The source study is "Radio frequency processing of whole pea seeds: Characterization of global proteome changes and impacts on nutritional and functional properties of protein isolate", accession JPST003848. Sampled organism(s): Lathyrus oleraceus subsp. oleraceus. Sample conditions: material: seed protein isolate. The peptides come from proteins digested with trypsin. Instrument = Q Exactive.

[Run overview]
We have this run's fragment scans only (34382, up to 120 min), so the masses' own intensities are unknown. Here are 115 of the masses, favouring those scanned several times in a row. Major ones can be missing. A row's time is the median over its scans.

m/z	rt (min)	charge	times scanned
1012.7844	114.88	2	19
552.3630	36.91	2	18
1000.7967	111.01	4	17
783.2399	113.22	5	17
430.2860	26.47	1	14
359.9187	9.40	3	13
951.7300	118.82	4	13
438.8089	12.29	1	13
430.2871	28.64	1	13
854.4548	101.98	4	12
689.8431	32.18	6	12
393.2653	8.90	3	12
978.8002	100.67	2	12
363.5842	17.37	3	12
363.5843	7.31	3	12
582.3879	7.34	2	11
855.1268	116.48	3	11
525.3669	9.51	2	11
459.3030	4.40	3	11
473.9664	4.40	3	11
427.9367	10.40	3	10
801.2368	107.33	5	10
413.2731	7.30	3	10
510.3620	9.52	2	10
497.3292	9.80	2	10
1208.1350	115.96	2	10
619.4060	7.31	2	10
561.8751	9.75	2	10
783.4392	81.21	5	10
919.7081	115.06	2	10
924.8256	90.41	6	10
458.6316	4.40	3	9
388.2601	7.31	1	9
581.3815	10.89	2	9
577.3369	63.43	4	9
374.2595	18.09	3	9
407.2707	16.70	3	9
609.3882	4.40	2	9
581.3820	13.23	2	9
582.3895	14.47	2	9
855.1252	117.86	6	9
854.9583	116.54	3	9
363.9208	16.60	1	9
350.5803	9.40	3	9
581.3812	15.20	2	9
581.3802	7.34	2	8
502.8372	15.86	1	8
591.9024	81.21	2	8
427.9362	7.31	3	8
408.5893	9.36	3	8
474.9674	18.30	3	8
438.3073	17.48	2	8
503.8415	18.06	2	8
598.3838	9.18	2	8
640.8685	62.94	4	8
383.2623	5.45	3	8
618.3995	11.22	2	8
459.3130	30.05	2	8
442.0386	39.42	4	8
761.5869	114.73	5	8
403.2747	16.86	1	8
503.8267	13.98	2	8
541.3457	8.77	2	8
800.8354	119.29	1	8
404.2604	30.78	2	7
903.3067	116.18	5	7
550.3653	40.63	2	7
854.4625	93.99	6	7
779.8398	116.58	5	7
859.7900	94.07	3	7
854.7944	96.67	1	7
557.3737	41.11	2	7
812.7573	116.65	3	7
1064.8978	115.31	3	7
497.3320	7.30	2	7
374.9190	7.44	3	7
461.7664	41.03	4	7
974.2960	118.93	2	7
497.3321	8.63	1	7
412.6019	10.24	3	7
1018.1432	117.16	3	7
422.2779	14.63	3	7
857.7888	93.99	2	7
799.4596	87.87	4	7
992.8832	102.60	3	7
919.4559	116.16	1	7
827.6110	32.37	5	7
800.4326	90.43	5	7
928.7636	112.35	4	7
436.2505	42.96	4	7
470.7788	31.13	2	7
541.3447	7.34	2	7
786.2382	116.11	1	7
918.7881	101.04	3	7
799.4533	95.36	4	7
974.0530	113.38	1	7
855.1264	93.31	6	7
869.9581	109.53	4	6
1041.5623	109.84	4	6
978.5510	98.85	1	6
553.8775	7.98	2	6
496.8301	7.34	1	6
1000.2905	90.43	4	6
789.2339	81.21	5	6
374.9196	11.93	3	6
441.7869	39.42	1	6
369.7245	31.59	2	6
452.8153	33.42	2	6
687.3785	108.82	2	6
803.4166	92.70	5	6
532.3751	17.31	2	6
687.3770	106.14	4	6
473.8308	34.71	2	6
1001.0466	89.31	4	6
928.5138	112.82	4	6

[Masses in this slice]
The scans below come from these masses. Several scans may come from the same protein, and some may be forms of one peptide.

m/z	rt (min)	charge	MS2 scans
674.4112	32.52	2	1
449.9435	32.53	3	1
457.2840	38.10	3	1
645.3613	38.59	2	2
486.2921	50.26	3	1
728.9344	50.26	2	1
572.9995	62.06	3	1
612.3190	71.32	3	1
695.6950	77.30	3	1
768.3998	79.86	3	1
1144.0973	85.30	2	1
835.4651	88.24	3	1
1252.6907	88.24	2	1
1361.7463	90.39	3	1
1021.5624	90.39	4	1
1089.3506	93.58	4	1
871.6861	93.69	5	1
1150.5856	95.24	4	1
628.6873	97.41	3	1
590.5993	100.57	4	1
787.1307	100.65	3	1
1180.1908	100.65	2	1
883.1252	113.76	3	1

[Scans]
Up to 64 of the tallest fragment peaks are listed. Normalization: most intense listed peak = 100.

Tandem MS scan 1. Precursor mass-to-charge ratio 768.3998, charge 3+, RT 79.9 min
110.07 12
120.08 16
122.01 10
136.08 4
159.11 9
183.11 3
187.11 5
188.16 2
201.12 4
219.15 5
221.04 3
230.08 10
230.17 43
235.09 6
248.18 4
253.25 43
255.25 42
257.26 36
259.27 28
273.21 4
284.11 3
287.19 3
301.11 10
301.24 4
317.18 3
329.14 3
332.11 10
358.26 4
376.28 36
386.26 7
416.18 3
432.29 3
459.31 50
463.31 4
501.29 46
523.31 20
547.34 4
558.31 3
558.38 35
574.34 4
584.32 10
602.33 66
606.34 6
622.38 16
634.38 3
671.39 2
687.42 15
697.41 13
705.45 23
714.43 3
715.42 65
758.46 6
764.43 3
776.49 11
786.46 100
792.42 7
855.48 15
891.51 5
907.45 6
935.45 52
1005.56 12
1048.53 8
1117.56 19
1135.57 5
Candidate sequences:
  [+229.1629]-GVDTIAC[+45.9877]ISVNDAFVM[+15.9949]K[+229.1629], probability 90%
Protein: Glutaredoxin-dependent peroxiredoxin (KIW84_031438, A0A9D5AXF8)
Fragment annotation:
120.08: imm. F
159.11: int. SV-28
183.11: int. IS-18
187.11: int. SV
201.12: int. IS
221.04: int. AC[+45.9877]
230.08: int. ND
230.17: intact tag
287.19: b_1
301.11: int. NDA
329.14: int. VND
358.26: a_2
376.28: y_1
386.26: b_2
416.18: int. SVND
459.31: y_2-64
501.29: b_3
523.31: y_2
558.38: y_3-64
574.34: a_4
584.32: b_4-18
602.33: b_4
622.38: y_3
687.42: a_5
697.41: b_5-18
705.45: y_4-64
715.42: b_5
758.46: a_6
776.49: y_5-64
786.46: b_6
891.51: y_6-64
907.45: a_7
935.45: b_7
1005.56: y_7-64
1048.53: b_8
1117.56: b_9-18
1135.57: b_9

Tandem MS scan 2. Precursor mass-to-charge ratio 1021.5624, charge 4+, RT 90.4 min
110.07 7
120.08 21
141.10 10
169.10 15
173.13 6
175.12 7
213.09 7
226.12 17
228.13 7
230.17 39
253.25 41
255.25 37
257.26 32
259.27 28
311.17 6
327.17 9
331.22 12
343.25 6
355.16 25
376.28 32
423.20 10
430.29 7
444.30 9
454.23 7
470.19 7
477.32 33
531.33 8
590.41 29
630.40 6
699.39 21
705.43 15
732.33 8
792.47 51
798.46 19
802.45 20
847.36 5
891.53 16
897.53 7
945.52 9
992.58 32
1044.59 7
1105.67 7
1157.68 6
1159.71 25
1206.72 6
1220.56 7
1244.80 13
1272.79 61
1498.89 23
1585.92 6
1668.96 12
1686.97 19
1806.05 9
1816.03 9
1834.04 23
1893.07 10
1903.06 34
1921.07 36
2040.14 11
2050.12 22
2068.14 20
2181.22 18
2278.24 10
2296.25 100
Candidate sequences:
  (+229.16)-TISVGDK(+229.16)LPESTFSFLDPAGEVQTITVSDLTK(+229.16), probability 99%
Protein: Glutaredoxin-dependent peroxiredoxin (KIW84_031438, A0A9D5AXF8)
Fragment annotation:
120.08: imm. F
141.10: int. PA-28
169.10: int. PA
213.09: int. DP
226.12: int. PAG
228.13: int. VQ
230.17: intact tag
331.22: b_1
355.16: int. PAGE
376.28: y_1
444.30: b_2
454.23: int. PAGEV
477.32: y_2
531.33: b_3
590.41: y_3
630.40: b_4
705.43: y_4
792.47: y_5
802.45: b_6
891.53: y_6
992.58: y_7
1105.67: y_8
1159.71: b_7
1206.72: y_9
1244.80: a_8
1272.79: b_8
1498.89: b_10
1585.92: b_11
1668.96: b_12-18
1686.97: b_12
1806.05: a_13
1816.03: b_13-18
1834.04: b_13
1893.07: a_14
1921.07: b_14
2040.14: a_15
2050.12: b_15-18
2068.14: b_15
2181.22: b_16
2278.24: b_17-18
2296.25: b_17

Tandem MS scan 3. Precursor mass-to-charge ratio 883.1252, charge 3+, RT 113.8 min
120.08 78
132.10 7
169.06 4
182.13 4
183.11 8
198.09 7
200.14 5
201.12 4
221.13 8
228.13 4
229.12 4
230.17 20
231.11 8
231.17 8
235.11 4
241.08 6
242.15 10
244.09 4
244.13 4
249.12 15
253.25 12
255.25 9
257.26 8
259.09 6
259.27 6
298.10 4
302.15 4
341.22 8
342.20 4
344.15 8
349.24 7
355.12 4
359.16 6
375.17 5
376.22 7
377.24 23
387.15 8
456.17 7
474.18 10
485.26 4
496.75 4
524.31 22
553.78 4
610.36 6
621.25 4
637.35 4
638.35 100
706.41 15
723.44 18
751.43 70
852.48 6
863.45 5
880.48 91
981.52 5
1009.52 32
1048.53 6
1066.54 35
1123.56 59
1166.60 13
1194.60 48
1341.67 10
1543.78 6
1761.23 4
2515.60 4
Candidate sequences:
  (+229.16)-FFNLEEGGAFTFSGVDDILQVL, probability 99%
Protein: Glutaredoxin-dependent peroxiredoxin (KIW84_031438, A0A9D5AXF8)
Fragment annotation:
120.08: imm. F
132.10: y_1
200.14: int. NL-28
201.12: int. DI-28
221.13: int. FT-28
228.13: int. NL
229.12: int. DI
230.17: intact tag
231.11: int. FT-18
231.17: y_2
235.11: int. FS
241.08: int. EE-18
242.15: int. LQ
244.09: int. EGG
244.13: int. SGV
249.12: int. FT
259.09: int. EE
341.22: y_3-18
342.20: y_3-17
344.15: int. DDI
349.24: a_1
359.16: int. SGVD
377.24: b_1
387.15: int. GVDD
524.31: b_2
610.36: a_3
638.35: b_3
723.44: a_4
751.43: b_4
852.48: a_5
863.45: b_5-17
880.48: b_5
981.52: a_6
1009.52: b_6
1048.53: b_7-18
1066.54: b_7
1123.56: b_8
1166.60: a_9
1194.60: b_9
1341.67: b_10

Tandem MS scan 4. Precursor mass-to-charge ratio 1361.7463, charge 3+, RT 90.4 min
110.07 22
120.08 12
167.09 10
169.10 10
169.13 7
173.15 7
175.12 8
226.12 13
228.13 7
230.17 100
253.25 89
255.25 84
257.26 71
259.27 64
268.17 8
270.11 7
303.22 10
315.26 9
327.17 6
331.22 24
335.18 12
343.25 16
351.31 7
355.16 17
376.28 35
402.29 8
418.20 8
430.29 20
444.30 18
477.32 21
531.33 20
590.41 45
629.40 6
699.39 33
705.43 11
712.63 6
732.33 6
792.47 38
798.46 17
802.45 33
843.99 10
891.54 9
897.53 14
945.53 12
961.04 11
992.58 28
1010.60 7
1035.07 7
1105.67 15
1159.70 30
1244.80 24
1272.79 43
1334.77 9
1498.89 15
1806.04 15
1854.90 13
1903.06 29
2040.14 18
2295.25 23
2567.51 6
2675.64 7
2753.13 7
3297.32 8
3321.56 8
Same neutral mass as scan 2, in a different charge state and at about the same time. Recurring here: scan 2's y_1, y_2, y_3, y_4, y_5, y_6, y_7 and y_8.
Candidate sequences:
  (+229.16)-TISVGDK(+229.16)LPESTFSFLDPAGEVQTITVSDLTK(+229.16), probability 99%
Protein: Glutaredoxin-dependent peroxiredoxin (KIW84_031438, A0A9D5AXF8)
Fragment annotation:
120.08: imm. F
226.12: int. PAG
230.17: intact tag
303.22: a_1
331.22: b_1
355.16: int. PAGE
376.28: y_1
444.30: b_2
477.32: y_2
531.33: b_3
590.41: y_3
705.43: y_4
792.47: y_5
802.45: b_6
843.99: b_12^2
891.54: y_6
961.04: b_14^2
992.58: y_7
1105.67: y_8
1159.70: b_7
1244.80: a_8
1272.79: b_8
1334.77: y_10
1498.89: b_10
1903.06: b_14-18

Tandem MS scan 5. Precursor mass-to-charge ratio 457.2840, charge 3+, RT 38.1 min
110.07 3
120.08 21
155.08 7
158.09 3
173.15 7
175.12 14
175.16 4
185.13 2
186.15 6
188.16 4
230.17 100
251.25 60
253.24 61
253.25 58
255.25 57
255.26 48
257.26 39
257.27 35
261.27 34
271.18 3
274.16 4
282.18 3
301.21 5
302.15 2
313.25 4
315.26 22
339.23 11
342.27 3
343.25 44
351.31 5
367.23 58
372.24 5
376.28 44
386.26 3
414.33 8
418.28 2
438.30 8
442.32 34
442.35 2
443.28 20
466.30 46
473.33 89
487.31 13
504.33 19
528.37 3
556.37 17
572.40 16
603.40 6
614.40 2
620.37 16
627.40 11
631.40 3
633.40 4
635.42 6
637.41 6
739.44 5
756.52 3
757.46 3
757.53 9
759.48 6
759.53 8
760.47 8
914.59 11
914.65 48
Candidate sequences:
  (+229.16)-HVPGFVQK(+229.16), probability 99%
Protein: Glutaredoxin-dependent peroxiredoxin (KIW84_031438, A0A9D5AXF8)
Fragment annotation:
110.07: imm. H
120.08: imm. F
230.17: intact tag
282.18: b_3^2
302.15: int. PGF
339.23: a_1
367.23: b_1
376.28: y_1
438.30: a_2
466.30: b_2
487.31: y_2-17
504.33: y_2
603.40: y_3
620.37: b_4
Likely interfering peptide: (+229.16)-AAALALR (2+), giving y_1 175.12, b_2 372.24, b_3 443.28, b_4 556.37, y_6 614.40, b_5 627.40

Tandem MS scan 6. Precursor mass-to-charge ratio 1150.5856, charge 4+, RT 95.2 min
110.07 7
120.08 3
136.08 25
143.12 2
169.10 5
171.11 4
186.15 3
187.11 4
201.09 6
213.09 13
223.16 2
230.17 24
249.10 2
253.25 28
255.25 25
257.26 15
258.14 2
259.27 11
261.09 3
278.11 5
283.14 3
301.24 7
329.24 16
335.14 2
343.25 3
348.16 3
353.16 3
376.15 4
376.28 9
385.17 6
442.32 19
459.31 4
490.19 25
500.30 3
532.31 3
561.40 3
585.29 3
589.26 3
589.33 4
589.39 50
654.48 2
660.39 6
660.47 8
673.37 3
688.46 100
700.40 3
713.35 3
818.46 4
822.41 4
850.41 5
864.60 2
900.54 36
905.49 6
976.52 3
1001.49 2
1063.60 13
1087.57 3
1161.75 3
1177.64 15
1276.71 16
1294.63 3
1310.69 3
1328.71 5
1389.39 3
Candidate sequences:
  (+229.16)-VIFVPDYNVSVAEM(+15.99)LIPASELSQHISTAGMEASGTSNMK(+229.16) as its M+1 isotope, probability 20%
  (+229.16)-VIFVPDYNVSVAEMLIPASELSQHISTAGMEASGTSNM(+15.99)K(+229.16) as its M+1 isotope, probability 15%
  (+229.16)-VIFVPDYNVSVAEMLIPASELSQHISTAGM(+15.99)EASGTSNMK(+229.16) as its M+1 isotope, probability 10%
  (+229.16)-VIFVPDYNVSVAEM(+15.99)LIPASELSQHISTAGMEASGTSN(+0.98)MK(+229.16), probability 5%
  something unlisted, probability 50%
Protein: Alpha-1,4 glucan phosphorylase (KIW84_011729, A0A9D5BFS4), if the peptide is right
Fragment annotation for the leading candidate:
110.07: imm. H
120.08: imm. F
136.08: imm. Y
143.12: int. VA-28
169.10: int. PA
171.11: int. VA
187.11: int. VS
201.09: int. AE
213.09: int. PD
230.17: intact tag
258.14: int. SVA
261.09: int. ME
278.11: int. YN
301.24: a_1
329.24: b_1
335.14: int. SQH-18
353.16: int. SQH
376.15: int. PDY
376.28: y_1
385.17: int. PASE
442.32: b_2
490.19: int. PDYN
561.40: a_3
585.29: int. PASELS
589.26: int. PDYNV
589.39: b_3
660.47: a_4
688.46: b_4
900.54: b_6
1063.60: b_7
1177.64: b_8
1276.71: b_9

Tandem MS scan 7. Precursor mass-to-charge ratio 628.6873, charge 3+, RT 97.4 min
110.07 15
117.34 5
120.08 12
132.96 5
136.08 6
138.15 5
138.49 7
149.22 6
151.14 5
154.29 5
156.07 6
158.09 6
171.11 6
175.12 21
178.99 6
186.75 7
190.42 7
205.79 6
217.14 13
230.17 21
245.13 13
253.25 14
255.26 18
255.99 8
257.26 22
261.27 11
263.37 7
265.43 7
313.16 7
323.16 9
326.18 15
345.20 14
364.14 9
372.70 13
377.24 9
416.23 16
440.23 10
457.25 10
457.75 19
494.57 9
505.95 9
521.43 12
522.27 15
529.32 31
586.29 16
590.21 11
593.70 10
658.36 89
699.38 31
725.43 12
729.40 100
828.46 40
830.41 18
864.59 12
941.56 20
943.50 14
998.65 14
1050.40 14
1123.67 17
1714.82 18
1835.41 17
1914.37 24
Candidate sequences:
  (+229.16)-DAIEAVLLMIENPAR, probability 99%
Protein: UDP-glucuronate decarboxylase (KIW84_074518, A0A9D4VSL6)
Fragment annotation:
158.09: y_1-17
171.11: int. AV
175.12: y_1
217.14: int. LM-28
230.17: intact tag
245.13: int. LM
326.18: y_3-17
345.20: b_1
416.23: b_2
440.23: y_4-17
457.25: y_4
529.32: b_3
586.29: y_5
658.36: b_4
699.38: y_6
729.40: b_5
828.46: b_6
830.41: y_7
941.56: b_7
943.50: y_8

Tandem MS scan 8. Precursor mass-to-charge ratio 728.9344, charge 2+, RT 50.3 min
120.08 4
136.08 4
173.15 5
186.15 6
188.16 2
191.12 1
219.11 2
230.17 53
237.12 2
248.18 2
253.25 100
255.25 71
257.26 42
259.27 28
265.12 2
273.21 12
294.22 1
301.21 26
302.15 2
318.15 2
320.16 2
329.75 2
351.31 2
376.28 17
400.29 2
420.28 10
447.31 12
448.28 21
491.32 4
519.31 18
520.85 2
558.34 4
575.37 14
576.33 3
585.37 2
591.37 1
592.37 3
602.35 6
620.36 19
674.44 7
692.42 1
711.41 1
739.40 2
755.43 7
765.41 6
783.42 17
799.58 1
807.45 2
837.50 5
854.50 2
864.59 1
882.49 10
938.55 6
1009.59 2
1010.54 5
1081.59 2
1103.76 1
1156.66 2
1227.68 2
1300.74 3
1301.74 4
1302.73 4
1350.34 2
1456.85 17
Candidate sequences:
  (+229.16)-AFATYVQAK(+229.16), probability 99%
Protein: Alpha-1,4 glucan phosphorylase (KIW84_011729, A0A9D5BFS4)
Fragment annotation:
120.08: imm. F
136.08: imm. Y
230.17: intact tag
273.21: a_1
301.21: b_1
302.15: int. FAT-18
320.16: int. FAT
376.28: y_1
420.28: a_2
447.31: y_2
448.28: b_2
491.32: a_3
519.31: b_3
558.34: y_3-17
575.37: y_3
592.37: a_4
602.35: b_4-18
620.36: b_4
674.44: y_4
755.43: a_5
765.41: b_5-18
783.42: b_5
837.50: y_5
854.50: a_6
882.49: b_6
938.55: y_6
1009.59: y_7
1010.54: b_7
1081.59: b_8
1156.66: y_8
1456.85: precursor

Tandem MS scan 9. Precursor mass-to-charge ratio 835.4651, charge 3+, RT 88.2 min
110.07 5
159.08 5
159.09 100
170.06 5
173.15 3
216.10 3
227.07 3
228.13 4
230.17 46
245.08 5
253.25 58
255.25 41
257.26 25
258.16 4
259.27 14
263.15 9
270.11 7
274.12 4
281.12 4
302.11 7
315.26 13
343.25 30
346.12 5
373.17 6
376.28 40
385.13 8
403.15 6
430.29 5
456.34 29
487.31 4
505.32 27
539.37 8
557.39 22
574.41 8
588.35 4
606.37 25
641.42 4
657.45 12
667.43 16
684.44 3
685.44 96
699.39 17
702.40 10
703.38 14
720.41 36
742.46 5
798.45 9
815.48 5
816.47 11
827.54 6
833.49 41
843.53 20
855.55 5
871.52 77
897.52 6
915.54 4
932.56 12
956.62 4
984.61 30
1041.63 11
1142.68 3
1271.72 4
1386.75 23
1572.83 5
Candidate sequences:
  (+229.16)-IITQWIGTEDWVLNTEK(+229.16), probability 99%
Protein: Alpha-1,4 glucan phosphorylase (KIW84_011729, A0A9D5BFS4)
Fragment annotation:
159.08: int. GT
159.09: imm. W
216.10: int. NT
227.07: int. ED-18
228.13: int. LN
230.17: intact tag
245.08: int. ED
274.12: int. DW-28
302.11: int. DW
315.26: a_1
343.25: b_1
346.12: int. TED
376.28: y_1
403.15: int. GTED
456.34: b_2
487.31: y_2-18
505.32: y_2
539.37: b_3-18
557.39: b_3
588.35: y_3-18
606.37: y_3
657.45: a_4
667.43: b_4-18
685.44: b_4
702.40: y_4-18
703.38: y_4-17
720.41: y_4
815.48: y_5-18
816.47: y_5-17
833.49: y_5
843.53: a_5
871.52: b_5
915.54: y_6-17
932.56: y_6
956.62: a_6
984.61: b_6
1041.63: b_7
1142.68: b_8
1271.72: b_9
1386.75: b_10
1572.83: b_11

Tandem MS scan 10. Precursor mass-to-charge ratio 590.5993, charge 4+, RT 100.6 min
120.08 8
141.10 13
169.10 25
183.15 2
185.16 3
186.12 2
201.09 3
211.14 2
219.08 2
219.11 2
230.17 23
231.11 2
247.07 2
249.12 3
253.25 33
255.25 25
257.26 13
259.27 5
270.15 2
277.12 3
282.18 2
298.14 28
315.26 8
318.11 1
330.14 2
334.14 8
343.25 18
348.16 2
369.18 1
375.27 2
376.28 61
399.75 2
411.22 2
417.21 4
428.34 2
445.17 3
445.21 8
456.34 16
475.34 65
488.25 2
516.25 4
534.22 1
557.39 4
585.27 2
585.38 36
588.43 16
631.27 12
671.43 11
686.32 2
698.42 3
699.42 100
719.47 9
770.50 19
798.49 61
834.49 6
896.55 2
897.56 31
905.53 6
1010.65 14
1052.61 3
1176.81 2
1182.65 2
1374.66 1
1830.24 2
Candidate sequences:
  (+229.16)-ILENVVLPAEFADMLVK(+229.16), probability 99%
Protein: Alpha-1,4 glucan phosphorylase (KIW84_011729, A0A9D5BFS4)
Fragment annotation:
120.08: imm. F
141.10: int. PA-28
169.10: int. PA
183.15: int. LP-28
201.09: int. AE
211.14: int. LP
219.08: int. DM-28
219.11: int. FA
230.17: intact tag
247.07: int. DM
249.12: int. EF-28
277.12: int. EF
282.18: int. LPA
298.14: int. PAE
315.26: a_1
318.11: int. ADM
330.14: int. AEF-18
334.14: int. FAD
343.25: b_1
348.16: int. AEF
376.28: y_1
411.22: int. LPAE
428.34: a_2
445.21: int. PAEF
456.34: b_2
475.34: y_2
516.25: int. PAEFA
557.39: a_3
585.38: b_3
588.43: y_3
631.27: int. PAEFAD
671.43: a_4
699.42: b_4
719.47: y_4
770.50: a_5
798.49: b_5
834.49: y_5
897.56: b_6
905.53: y_6
1010.65: b_7
1052.61: y_7

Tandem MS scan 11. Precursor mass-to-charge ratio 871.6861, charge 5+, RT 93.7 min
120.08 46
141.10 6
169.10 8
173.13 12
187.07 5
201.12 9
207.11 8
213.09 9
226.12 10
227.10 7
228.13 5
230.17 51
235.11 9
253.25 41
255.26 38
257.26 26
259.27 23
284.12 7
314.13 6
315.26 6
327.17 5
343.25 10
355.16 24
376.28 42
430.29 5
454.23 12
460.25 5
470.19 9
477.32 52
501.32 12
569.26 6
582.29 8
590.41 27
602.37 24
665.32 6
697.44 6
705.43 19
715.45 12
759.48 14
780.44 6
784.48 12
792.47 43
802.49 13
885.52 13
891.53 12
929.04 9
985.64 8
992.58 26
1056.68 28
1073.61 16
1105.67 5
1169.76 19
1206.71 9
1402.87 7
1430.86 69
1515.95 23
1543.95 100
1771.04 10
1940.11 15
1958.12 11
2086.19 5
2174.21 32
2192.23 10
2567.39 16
Compared with scan 2, this peptide measures about 271.17 Da heavier. Recurring here: scan 2's y_2, y_3, y_4, y_5, y_6, y_7, y_8 and y_9. Moved by the same mass: scan 2's b_6 to 1073.61 (b_9 here), b_7 to 1430.86 (b_10 here), b_8 to 1543.95 (b_11 here), b_12 to 1958.12 (b_15 here), b_14 to 2192.23 (b_17 here).
Candidate sequences:
  (+229.16)-ISATISVGDK(+229.16)LPESTFSFLDPAGEVQTITVSDLTK(+229.16), probability 99%
Protein: Glutaredoxin-dependent peroxiredoxin (KIW84_031438, A0A9D5AXF8)
Fragment annotation:
120.08: imm. F
141.10: int. PA-28
169.10: int. PA
173.13: int. IS-28
187.07: int. GE
201.12: int. IS
207.11: int. FS-28
213.09: int. DP
226.12: int. PAG
227.10: int. PE
228.13: int. VQ
230.17: intact tag
235.11: int. FS
284.12: int. DPA
314.13: int. PES
315.26: a_1
343.25: b_1
355.16: int. PAGE
376.28: y_1
430.29: b_2
454.23: int. PAGEV
477.32: y_2
501.32: b_3
582.29: int. PAGEVQ
590.41: y_3
602.37: b_4
697.44: b_5-18
705.43: y_4
715.45: b_5
784.48: b_6-18
792.47: y_5
802.49: b_6
885.52: b_13^2
891.53: y_6
929.04: b_14^2
992.58: y_7
1073.61: b_9
1105.67: y_8
1206.71: y_9
1402.87: a_10
1430.86: b_10
1515.95: a_11
1543.95: b_11
1940.11: b_15-18
1958.12: b_15
2174.21: b_17-18
2192.23: b_17
2567.39: b_20

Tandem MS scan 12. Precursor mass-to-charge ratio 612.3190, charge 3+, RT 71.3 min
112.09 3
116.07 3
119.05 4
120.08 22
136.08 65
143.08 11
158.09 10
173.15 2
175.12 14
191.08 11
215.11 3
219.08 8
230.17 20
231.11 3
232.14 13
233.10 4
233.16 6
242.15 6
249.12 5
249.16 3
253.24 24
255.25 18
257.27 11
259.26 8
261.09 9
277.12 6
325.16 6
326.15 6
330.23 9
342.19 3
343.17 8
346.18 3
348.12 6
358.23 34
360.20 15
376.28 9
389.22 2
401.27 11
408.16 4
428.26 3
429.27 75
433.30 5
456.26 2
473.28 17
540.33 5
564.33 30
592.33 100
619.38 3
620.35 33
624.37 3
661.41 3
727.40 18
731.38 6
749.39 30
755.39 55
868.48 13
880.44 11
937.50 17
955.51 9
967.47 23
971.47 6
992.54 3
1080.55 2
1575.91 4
Candidate sequences:
  (+229.16)-QAYYLSMEFLQGR, probability 99%
Protein: Alpha-1,4 glucan phosphorylase (KIW84_011729, A0A9D5BFS4)
Fragment annotation:
112.09: imm. R-17
120.08: imm. F
136.08: imm. Y
158.09: y_1-17
175.12: y_1
191.08: int. SM-28
215.11: y_2-17
219.08: int. SM
230.17: intact tag
232.14: y_2
233.10: int. ME-28
242.15: int. LQ
249.12: int. EF-28
261.09: int. ME
277.12: int. EF
330.23: a_1
342.19: y_3-18
343.17: y_3-17
348.12: int. SME
358.23: b_1
360.20: y_3
389.22: int. FLQ
401.27: a_2
408.16: int. MEF
429.27: b_2
456.26: y_4-17
473.28: y_4
564.33: a_3
592.33: b_3
620.35: y_5
727.40: a_4
731.38: y_6-18
749.39: y_6
755.39: b_4
868.48: b_5
880.44: y_7
937.50: b_6-18
955.51: b_6
967.47: y_8
1080.55: y_9

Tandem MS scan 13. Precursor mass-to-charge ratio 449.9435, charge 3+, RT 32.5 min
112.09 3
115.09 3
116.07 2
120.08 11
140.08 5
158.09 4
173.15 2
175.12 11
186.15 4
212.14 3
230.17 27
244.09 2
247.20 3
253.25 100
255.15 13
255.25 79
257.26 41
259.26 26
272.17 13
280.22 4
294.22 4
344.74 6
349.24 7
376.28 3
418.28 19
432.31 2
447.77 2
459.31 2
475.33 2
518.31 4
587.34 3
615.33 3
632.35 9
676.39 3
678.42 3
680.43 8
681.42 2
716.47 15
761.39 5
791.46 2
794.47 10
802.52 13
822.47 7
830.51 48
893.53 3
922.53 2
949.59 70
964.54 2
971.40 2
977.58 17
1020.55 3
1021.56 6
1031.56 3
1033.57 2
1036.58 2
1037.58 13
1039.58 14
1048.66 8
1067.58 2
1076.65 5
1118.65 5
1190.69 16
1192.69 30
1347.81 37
Candidate sequences:
  (+229.16)-K(+229.16)ENFVPR, probability 99%
Protein: Alpha-1,4 glucan phosphorylase (KIW84_011729, A0A9D5BFS4)
Fragment annotation:
112.09: imm. R-17
120.08: imm. F
158.09: y_1-17
175.12: y_1
230.17: intact tag
255.15: y_2-17
272.17: y_2
294.22: b_1^2
518.31: y_4
615.33: y_5-17
632.35: y_5
716.47: b_2
761.39: y_6
802.52: a_3
830.51: b_3
949.59: a_4
977.58: b_4
1048.66: a_5
1076.65: b_5
1347.81: precursor

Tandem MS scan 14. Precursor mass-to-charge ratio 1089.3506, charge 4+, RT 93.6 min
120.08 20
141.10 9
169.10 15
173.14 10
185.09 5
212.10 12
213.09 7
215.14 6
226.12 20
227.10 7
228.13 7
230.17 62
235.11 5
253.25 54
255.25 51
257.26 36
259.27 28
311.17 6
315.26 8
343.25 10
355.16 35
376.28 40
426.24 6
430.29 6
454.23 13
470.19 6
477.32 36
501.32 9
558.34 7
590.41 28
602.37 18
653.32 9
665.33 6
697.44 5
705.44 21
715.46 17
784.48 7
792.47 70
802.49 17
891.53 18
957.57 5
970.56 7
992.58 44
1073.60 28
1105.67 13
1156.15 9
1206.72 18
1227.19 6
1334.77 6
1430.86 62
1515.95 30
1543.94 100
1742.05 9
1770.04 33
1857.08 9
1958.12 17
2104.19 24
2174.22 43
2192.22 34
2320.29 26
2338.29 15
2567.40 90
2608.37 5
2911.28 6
The same neutral mass as scan 11, in a different charge state and at about the same time. The peaks in common include that scan's y_2, y_3, y_4, y_5, y_6, y_7, y_8 and y_9.
Candidate sequences:
  (+229.16)-ISATISVGDK(+229.16)LPESTFSFLDPAGEVQTITVSDLTK(+229.16), probability 99%
Protein: Glutaredoxin-dependent peroxiredoxin (KIW84_031438, A0A9D5AXF8)
Fragment annotation:
120.08: imm. F
141.10: int. PA-28
169.10: int. PA
185.09: int. DP-28
213.09: int. DP
215.14: int. TI
226.12: int. PAG
227.10: int. PE
228.13: int. VQ
230.17: intact tag
235.11: int. FS
315.26: a_1
343.25: b_1
355.16: int. PAGE
376.28: y_1
430.29: b_2
454.23: int. PAGEV
477.32: y_2
501.32: b_3
590.41: y_3
602.37: b_4
697.44: b_5-18
705.44: y_4
715.46: b_5
784.48: b_6-18
792.47: y_5
802.49: b_6
891.53: y_6
970.56: b_15-18^2
992.58: y_7
1073.60: b_9
1105.67: y_8
1206.72: y_9
1334.77: y_10
1430.86: b_10
1515.95: a_11
1543.94: b_11
1742.05: a_13
1770.04: b_13
1857.08: b_14
1958.12: b_15
2174.22: b_17-18
2192.22: b_17
2567.40: b_20

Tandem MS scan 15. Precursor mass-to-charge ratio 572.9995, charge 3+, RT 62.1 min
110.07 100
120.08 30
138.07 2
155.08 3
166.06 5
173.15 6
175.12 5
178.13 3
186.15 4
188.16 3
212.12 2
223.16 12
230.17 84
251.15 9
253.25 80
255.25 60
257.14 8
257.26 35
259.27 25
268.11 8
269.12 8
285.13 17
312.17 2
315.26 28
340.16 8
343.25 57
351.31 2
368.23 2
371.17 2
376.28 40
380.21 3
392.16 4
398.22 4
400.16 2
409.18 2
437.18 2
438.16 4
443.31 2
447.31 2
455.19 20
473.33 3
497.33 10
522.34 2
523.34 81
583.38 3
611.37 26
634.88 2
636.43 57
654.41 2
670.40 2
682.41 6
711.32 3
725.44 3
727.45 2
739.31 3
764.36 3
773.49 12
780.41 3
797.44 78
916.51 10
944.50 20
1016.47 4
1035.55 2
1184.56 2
Candidate sequences:
  (+229.16)-LPGNADFHLFK(+229.16), probability 99%
Protein: Eukaryotic translation initiation factor isoform 4E (eIF4Eiso, A0EXV1)
Fragment annotation:
110.07: imm. H
120.08: imm. F
155.08: int. PG
223.16: int. HL-28
230.17: intact tag
251.15: int. HL
257.14: int. FH-28
269.12: int. PGN
285.13: int. FH
315.26: a_1
340.16: int. PGNA
343.25: b_1
376.28: y_1
398.22: int. FHL
400.16: int. DFH
455.19: int. PGNAD
497.33: b_3
523.34: y_2
583.38: a_4
611.37: b_4
636.43: y_3
654.41: a_5
682.41: b_5
773.49: y_4
780.41: b_6-17
797.44: b_6
916.51: a_7
944.50: b_7

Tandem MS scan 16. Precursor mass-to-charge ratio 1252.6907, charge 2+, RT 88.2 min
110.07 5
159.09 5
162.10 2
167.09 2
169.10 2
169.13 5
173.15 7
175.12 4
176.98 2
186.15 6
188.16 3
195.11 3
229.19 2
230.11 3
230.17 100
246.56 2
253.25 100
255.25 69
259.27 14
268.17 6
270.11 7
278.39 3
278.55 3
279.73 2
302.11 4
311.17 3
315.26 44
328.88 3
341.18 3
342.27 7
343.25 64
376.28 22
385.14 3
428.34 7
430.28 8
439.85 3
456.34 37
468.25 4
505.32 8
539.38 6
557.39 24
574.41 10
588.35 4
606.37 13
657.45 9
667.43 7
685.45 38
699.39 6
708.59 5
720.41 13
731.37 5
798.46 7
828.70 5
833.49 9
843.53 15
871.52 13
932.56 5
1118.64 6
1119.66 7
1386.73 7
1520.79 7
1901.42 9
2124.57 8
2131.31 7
Same neutral mass as scan 9, in a different charge state and at about the same time. Recurring here: that scan's b_4, b_5, y_1, y_2, y_3, y_4, y_5 and y_6.
Candidate sequences:
  (+229.16)-IITQWIGTEDWVLNTEK(+229.16), probability 99%
Protein: Alpha-1,4 glucan phosphorylase (KIW84_011729, A0A9D5BFS4)
Fragment annotation:
159.09: imm. W
230.11: int. TQ
230.17: intact tag
302.11: int. DW
315.26: a_1
343.25: b_1
376.28: y_1
428.34: a_2
456.34: b_2
505.32: y_2
539.38: b_3-18
557.39: b_3
588.35: y_3-18
606.37: y_3
657.45: a_4
667.43: b_4-18
685.45: b_4
720.41: y_4
833.49: y_5
843.53: a_5
871.52: b_5
932.56: y_6
1118.64: y_7
1520.79: y_11

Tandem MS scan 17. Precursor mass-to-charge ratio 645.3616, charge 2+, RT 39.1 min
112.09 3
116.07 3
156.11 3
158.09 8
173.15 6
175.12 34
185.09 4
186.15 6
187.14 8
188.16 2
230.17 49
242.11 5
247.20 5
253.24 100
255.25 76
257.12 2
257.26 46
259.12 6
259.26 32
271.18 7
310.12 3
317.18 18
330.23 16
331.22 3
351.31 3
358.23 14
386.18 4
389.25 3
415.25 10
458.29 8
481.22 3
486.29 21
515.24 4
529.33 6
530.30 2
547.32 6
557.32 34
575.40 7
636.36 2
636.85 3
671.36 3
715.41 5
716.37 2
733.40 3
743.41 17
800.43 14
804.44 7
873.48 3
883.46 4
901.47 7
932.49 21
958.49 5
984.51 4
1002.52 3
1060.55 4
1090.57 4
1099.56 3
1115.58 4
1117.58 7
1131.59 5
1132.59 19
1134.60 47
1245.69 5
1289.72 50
Candidate sequences:
  (+229.16)-QGAAWGTTLR, probability 99%
Protein: Eukaryotic translation initiation factor isoform 4E (eIF4Eiso, A0EXV1)
Fragment annotation:
112.09: imm. R-17
158.09: y_1-17
175.12: y_1
230.17: intact tag
271.18: y_2-17
330.23: a_1
358.23: b_1
386.18: int. GAAW
389.25: y_3
415.25: b_2
458.29: a_3
486.29: b_3
529.33: a_4
530.30: y_5-17
547.32: y_5
557.32: b_4
636.36: precursor-18^2
636.85: precursor-17^2
715.41: a_5
716.37: y_6-17
733.40: y_6
743.41: b_5
800.43: b_6
804.44: y_7
873.48: a_7
883.46: b_7-18
901.47: b_7
932.49: y_9
984.51: b_8-18
1002.52: b_8
1289.72: precursor

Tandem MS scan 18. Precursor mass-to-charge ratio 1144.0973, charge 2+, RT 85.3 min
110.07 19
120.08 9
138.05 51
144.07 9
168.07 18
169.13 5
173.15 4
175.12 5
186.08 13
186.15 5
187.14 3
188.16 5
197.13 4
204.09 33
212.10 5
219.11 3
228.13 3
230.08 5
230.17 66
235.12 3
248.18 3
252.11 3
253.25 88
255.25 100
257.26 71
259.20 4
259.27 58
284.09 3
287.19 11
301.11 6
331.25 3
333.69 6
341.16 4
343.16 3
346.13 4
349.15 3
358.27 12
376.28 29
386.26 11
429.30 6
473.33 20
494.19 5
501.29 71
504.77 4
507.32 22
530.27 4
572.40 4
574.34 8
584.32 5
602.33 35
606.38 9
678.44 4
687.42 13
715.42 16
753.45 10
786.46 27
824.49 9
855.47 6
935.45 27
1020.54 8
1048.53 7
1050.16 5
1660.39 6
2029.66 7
Against scan 1, this peptide measures about 16.00 Da lighter. The peaks in common include scan 1's b_2, b_3, b_4, b_5, b_6, b_7, b_8 and y_1. Moved by the same mass: scan 1's y_2 to 507.32, y_3 to 606.38.
Candidate sequences:
  [+229.1629]-GVDTIAC[+45.9877]ISVNDAFVMK[+229.1629], probability 90%
Protein: Glutaredoxin-dependent peroxiredoxin (KIW84_031438, A0A9D5AXF8)
Fragment annotation:
120.08: imm. F
230.17: intact tag
259.20: a_1
287.19: b_1
301.11: int. NDA
358.27: a_2
376.28: y_1
386.26: b_2
501.29: b_3
507.32: y_2
574.34: a_4
584.32: b_4-18
602.33: b_4
606.38: y_3
687.42: a_5
715.42: b_5
753.45: y_4
786.46: b_6
824.49: y_5
935.45: b_7
1020.54: a_8
1048.53: b_8

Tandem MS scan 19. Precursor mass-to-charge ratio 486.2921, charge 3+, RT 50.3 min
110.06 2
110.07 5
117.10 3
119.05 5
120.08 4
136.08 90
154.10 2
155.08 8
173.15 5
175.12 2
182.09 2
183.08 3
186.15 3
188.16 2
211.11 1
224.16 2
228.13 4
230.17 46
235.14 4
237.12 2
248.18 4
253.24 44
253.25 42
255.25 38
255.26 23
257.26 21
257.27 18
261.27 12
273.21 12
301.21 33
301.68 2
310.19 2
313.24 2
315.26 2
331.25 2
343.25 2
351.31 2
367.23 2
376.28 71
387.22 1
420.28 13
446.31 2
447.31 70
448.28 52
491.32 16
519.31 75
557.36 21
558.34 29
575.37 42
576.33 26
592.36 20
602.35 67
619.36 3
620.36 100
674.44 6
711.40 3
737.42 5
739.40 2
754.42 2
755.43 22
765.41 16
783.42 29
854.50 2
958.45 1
The same neutral mass as scan 8, in a different charge state and at about the same time. Recurring here: scan 8's b_2, b_3, b_4, b_5, y_1, y_2, y_3 and y_4.
Candidate sequences:
  (+229.16)-AFATYVQAK(+229.16), probability 99%
Protein: Alpha-1,4 glucan phosphorylase (KIW84_011729, A0A9D5BFS4)
Fragment annotation:
120.08: imm. F
136.08: imm. Y
224.16: y_2^2
228.13: int. VQ
230.17: intact tag
273.21: a_1
301.21: b_1
376.28: y_1
420.28: a_2
447.31: y_2
448.28: b_2
491.32: a_3
519.31: b_3
557.36: y_3-18
558.34: y_3-17
575.37: y_3
592.36: a_4
602.35: b_4-18
620.36: b_4
674.44: y_4
755.43: a_5
765.41: b_5-18
783.42: b_5

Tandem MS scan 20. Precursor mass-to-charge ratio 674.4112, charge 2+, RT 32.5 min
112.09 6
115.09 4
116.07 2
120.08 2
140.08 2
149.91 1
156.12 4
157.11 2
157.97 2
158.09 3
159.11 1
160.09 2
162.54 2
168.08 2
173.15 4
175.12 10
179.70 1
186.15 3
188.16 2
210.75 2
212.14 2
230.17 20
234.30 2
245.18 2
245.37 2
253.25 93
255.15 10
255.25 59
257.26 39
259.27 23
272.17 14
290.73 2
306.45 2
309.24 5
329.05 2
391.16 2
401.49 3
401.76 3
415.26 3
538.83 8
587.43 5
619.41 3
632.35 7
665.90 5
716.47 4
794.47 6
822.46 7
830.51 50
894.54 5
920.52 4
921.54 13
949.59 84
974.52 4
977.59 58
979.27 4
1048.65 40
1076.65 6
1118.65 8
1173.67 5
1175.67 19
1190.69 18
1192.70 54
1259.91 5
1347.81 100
The same neutral mass as scan 13, at another charge and at about the same time. Shared peaks include that scan's b_2, b_3, b_4, b_5, y_1, y_2 and y_5.
Candidate sequences:
  (+229.16)-K(+229.16)ENFVPR, probability 99%
Protein: Alpha-1,4 glucan phosphorylase (KIW84_011729, A0A9D5BFS4)
Fragment annotation:
112.09: imm. R-17
120.08: imm. F
157.11: y_1-18
158.09: y_1-17
175.12: y_1
230.17: intact tag
255.15: y_2-17
272.17: y_2
391.16: int. ENF
538.83: b_5^2
587.43: b_1
632.35: y_5
665.90: precursor-17^2
716.47: b_2
830.51: b_3
949.59: a_4
977.59: b_4
1048.65: a_5
1076.65: b_5
1347.81: precursor

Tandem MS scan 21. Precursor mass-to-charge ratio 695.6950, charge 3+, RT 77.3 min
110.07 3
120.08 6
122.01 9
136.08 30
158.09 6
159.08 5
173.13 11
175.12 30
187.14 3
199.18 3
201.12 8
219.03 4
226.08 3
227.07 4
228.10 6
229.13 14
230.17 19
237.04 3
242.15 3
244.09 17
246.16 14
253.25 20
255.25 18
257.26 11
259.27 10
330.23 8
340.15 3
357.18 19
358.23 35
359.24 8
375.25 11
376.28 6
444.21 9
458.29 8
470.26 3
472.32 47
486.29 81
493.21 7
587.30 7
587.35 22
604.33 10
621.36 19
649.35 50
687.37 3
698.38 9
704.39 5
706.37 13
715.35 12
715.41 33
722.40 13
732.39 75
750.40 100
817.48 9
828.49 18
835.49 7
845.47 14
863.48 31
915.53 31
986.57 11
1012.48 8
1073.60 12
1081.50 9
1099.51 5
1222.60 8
Candidate sequences:
  [+229.1629]-QQYTLC[+45.9877]SASLQDIIAR, probability 90%
Protein: Alpha-1,4 glucan phosphorylase (KIW84_011729, A0A9D5BFS4)
Fragment annotation:
136.08: imm. Y
158.09: y_1-17
159.08: int. SA
173.13: int. SL-28
175.12: y_1
201.12: int. SL
219.03: int. C[+45.9877]S-18
229.13: y_2-17
230.17: intact tag
237.04: int. C[+45.9877]S
242.15: int. LQ
244.09: int. QD
246.16: y_2
330.23: a_1
357.18: int. LQD
358.23: b_1
359.24: y_3
444.21: int. SLQD
458.29: a_2
470.26: int. LQDI
472.32: y_4
486.29: b_2
587.35: y_5
621.36: a_3
649.35: b_3
698.38: y_6-17
715.41: y_6
722.40: a_4
732.39: b_4-18
750.40: b_4
828.49: y_7
835.49: a_5
845.47: b_5-18
863.48: b_5
915.53: y_8
986.57: y_9
1012.48: b_6
1073.60: y_10
1081.50: b_7-18
1099.51: b_7
1222.60: y_11

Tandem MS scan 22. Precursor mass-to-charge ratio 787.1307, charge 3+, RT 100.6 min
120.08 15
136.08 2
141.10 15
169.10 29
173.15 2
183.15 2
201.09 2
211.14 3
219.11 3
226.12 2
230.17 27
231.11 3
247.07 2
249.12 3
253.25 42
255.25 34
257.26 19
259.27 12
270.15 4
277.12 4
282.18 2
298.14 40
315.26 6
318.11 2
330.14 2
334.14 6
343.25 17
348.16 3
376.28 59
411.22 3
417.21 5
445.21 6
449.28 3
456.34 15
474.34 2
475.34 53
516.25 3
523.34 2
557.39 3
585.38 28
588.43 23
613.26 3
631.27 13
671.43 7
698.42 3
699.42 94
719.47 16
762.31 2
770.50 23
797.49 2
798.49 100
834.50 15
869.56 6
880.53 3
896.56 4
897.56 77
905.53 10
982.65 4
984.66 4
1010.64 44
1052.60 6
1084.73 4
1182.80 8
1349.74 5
The same neutral mass as scan 10, in a different charge state and at about the same time. The peaks in common include that scan's b_7, y_1, y_2, y_3, y_4, y_5, y_6 and y_7.
Candidate sequences:
  (+229.16)-ILENVVLPAEFADMLVK(+229.16), probability 99%
Protein: Alpha-1,4 glucan phosphorylase (KIW84_011729, A0A9D5BFS4)
Fragment annotation:
120.08: imm. F
141.10: int. PA-28
169.10: int. PA
183.15: int. LP-28
201.09: int. AE
211.14: int. LP
219.11: int. FA
230.17: intact tag
247.07: int. DM
249.12: int. EF-28
277.12: int. EF
282.18: int. LPA
298.14: int. PAE
315.26: a_1
318.11: int. ADM
330.14: int. AEF-18
334.14: int. FAD
343.25: b_1
348.16: int. AEF
376.28: y_1
411.22: int. LPAE
445.21: int. PAEF
456.34: b_2
475.34: y_2
516.25: int. PAEFA
557.39: a_3
585.38: b_3
588.43: y_3
631.27: int. PAEFAD
671.43: a_4
699.42: b_4
719.47: y_4
770.50: a_5
798.49: b_5
834.50: y_5
869.56: a_6
880.53: b_6-17
897.56: b_6
905.53: y_6
982.65: a_7
1010.64: b_7
1052.60: y_7
1349.74: y_10

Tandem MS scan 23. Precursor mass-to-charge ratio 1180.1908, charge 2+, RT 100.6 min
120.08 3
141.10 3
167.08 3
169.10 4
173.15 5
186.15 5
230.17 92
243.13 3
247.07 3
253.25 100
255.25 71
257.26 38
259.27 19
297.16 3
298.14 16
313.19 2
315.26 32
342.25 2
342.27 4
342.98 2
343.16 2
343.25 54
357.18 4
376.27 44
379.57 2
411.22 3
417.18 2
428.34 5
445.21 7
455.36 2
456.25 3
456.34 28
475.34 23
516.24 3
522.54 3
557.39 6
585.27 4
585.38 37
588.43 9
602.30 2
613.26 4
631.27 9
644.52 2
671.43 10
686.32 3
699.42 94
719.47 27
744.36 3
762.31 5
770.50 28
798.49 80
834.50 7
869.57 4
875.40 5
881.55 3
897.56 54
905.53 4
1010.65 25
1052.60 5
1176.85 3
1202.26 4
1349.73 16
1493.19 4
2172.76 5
The same neutral mass as scan 10, in a different charge state and at about the same time. The peaks in common include scan 10's b_7, y_1, y_2, y_3, y_4, y_5, y_6 and y_7.
Candidate sequences:
  (+229.16)-ILENVVLPAEFADMLVK(+229.16), probability 99%
Protein: Alpha-1,4 glucan phosphorylase (KIW84_011729, A0A9D5BFS4)
Fragment annotation:
120.08: imm. F
141.10: int. PA-28
169.10: int. PA
230.17: intact tag
243.13: int. LE
247.07: int. DM
298.14: int. PAE
313.19: int. NVV
315.26: a_1
343.16: int. ENV
343.25: b_1
357.18: int. LEN
376.27: y_1
411.22: int. LPAE
428.34: a_2
445.21: int. PAEF
456.25: int. LENV
456.34: b_2
475.34: y_2
516.24: int. PAEFA
557.39: a_3
585.38: b_3
588.43: y_3
631.27: int. PAEFAD
671.43: a_4
699.42: b_4
719.47: y_4
770.50: a_5
798.49: b_5
834.50: y_5
869.57: a_6
897.56: b_6
905.53: y_6
1010.65: b_7
1052.60: y_7
1349.73: y_10

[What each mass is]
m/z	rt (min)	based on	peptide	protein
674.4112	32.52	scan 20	(+229.16)-K(+229.16)ENFVPR	Alpha-1,4 glucan phosphorylase (A0A9D5BFS4)
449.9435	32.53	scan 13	(+229.16)-K(+229.16)ENFVPR	Alpha-1,4 glucan phosphorylase (A0A9D5BFS4)
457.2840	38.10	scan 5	(+229.16)-HVPGFVQK(+229.16)	Glutaredoxin-dependent peroxiredoxin (A0A9D5AXF8)
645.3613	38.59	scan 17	(+229.16)-QGAAWGTTLR	eIF4Eiso
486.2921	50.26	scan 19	(+229.16)-AFATYVQAK(+229.16)	Alpha-1,4 glucan phosphorylase (A0A9D5BFS4)
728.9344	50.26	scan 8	(+229.16)-AFATYVQAK(+229.16)	Alpha-1,4 glucan phosphorylase (A0A9D5BFS4)
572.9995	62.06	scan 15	(+229.16)-LPGNADFHLFK(+229.16)	eIF4Eiso
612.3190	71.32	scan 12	(+229.16)-QAYYLSMEFLQGR	Alpha-1,4 glucan phosphorylase (A0A9D5BFS4)
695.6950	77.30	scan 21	[+229.1629]-QQYTLC[+45.9877]SASLQDIIAR	Alpha-1,4 glucan phosphorylase (A0A9D5BFS4)
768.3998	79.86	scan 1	[+229.1629]-GVDTIAC[+45.9877]ISVNDAFVM[+15.9949]K[+229.1629]	Glutaredoxin-dependent peroxiredoxin (A0A9D5AXF8)
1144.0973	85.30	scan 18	[+229.1629]-GVDTIAC[+45.9877]ISVNDAFVMK[+229.1629]	Glutaredoxin-dependent peroxiredoxin (A0A9D5AXF8)
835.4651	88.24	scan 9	(+229.16)-IITQWIGTEDWVLNTEK(+229.16)	Alpha-1,4 glucan phosphorylase (A0A9D5BFS4)
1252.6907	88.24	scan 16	(+229.16)-IITQWIGTEDWVLNTEK(+229.16)	Alpha-1,4 glucan phosphorylase (A0A9D5BFS4)
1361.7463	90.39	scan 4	(+229.16)-TISVGDK(+229.16)LPESTFSFLDPAGEVQTITVSDLTK(+229.16)	Glutaredoxin-dependent peroxiredoxin (A0A9D5AXF8)
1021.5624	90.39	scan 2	(+229.16)-TISVGDK(+229.16)LPESTFSFLDPAGEVQTITVSDLTK(+229.16)	Glutaredoxin-dependent peroxiredoxin (A0A9D5AXF8)
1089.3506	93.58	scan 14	(+229.16)-ISATISVGDK(+229.16)LPESTFSFLDPAGEVQTITVSDLTK(+229.16)	Glutaredoxin-dependent peroxiredoxin (A0A9D5AXF8)
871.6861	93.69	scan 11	(+229.16)-ISATISVGDK(+229.16)LPESTFSFLDPAGEVQTITVSDLTK(+229.16)	Glutaredoxin-dependent peroxiredoxin (A0A9D5AXF8)
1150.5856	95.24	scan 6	(+229.16)-VIFVPDYNVSVAEM(+15.99)LIPASELSQHISTAGMEASGTSNMK(+229.16) as its M+1 isotope (only a guess)	Alpha-1,4 glucan phosphorylase (A0A9D5BFS4), if the peptide is right
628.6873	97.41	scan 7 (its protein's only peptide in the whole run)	(+229.16)-DAIEAVLLMIENPAR	UDP-glucuronate decarboxylase (A0A9D4VSL6) (rests on one peptide)
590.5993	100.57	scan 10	(+229.16)-ILENVVLPAEFADMLVK(+229.16)	Alpha-1,4 glucan phosphorylase (A0A9D5BFS4)
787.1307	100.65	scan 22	(+229.16)-ILENVVLPAEFADMLVK(+229.16)	Alpha-1,4 glucan phosphorylase (A0A9D5BFS4)
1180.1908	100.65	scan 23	(+229.16)-ILENVVLPAEFADMLVK(+229.16)	Alpha-1,4 glucan phosphorylase (A0A9D5BFS4)
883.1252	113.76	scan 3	(+229.16)-FFNLEEGGAFTFSGVDDILQVL	Glutaredoxin-dependent peroxiredoxin (A0A9D5AXF8)

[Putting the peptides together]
- Scans 1, 2, 3, 4, 5, 11, 14 and 18: 5 peptides of Glutaredoxin-dependent peroxiredoxin (KIW84_031438, A0A9D5AXF8). These scans cover residues 53-87, 108-115, 123-139 and 196-217 of its 217 residues.
- Scans 8, 9, 10, 12, 13, 16, 19, 20, 21, 22 and 23: 6 peptides of Alpha-1,4 glucan phosphorylase (KIW84_011729, A0A9D5BFS4). These scans cover residues 151-163, 367-382, 502-518, 658-674, 756-762 and 770-778 of its 995 residues. Scan 6 may belong here too.
- Scans 15 and 17: 2 peptides of Eukaryotic translation initiation factor isoform 4E (eIF4Eiso, A0EXV1). These scans cover residues 48-57 and 81-91 of its 204 residues.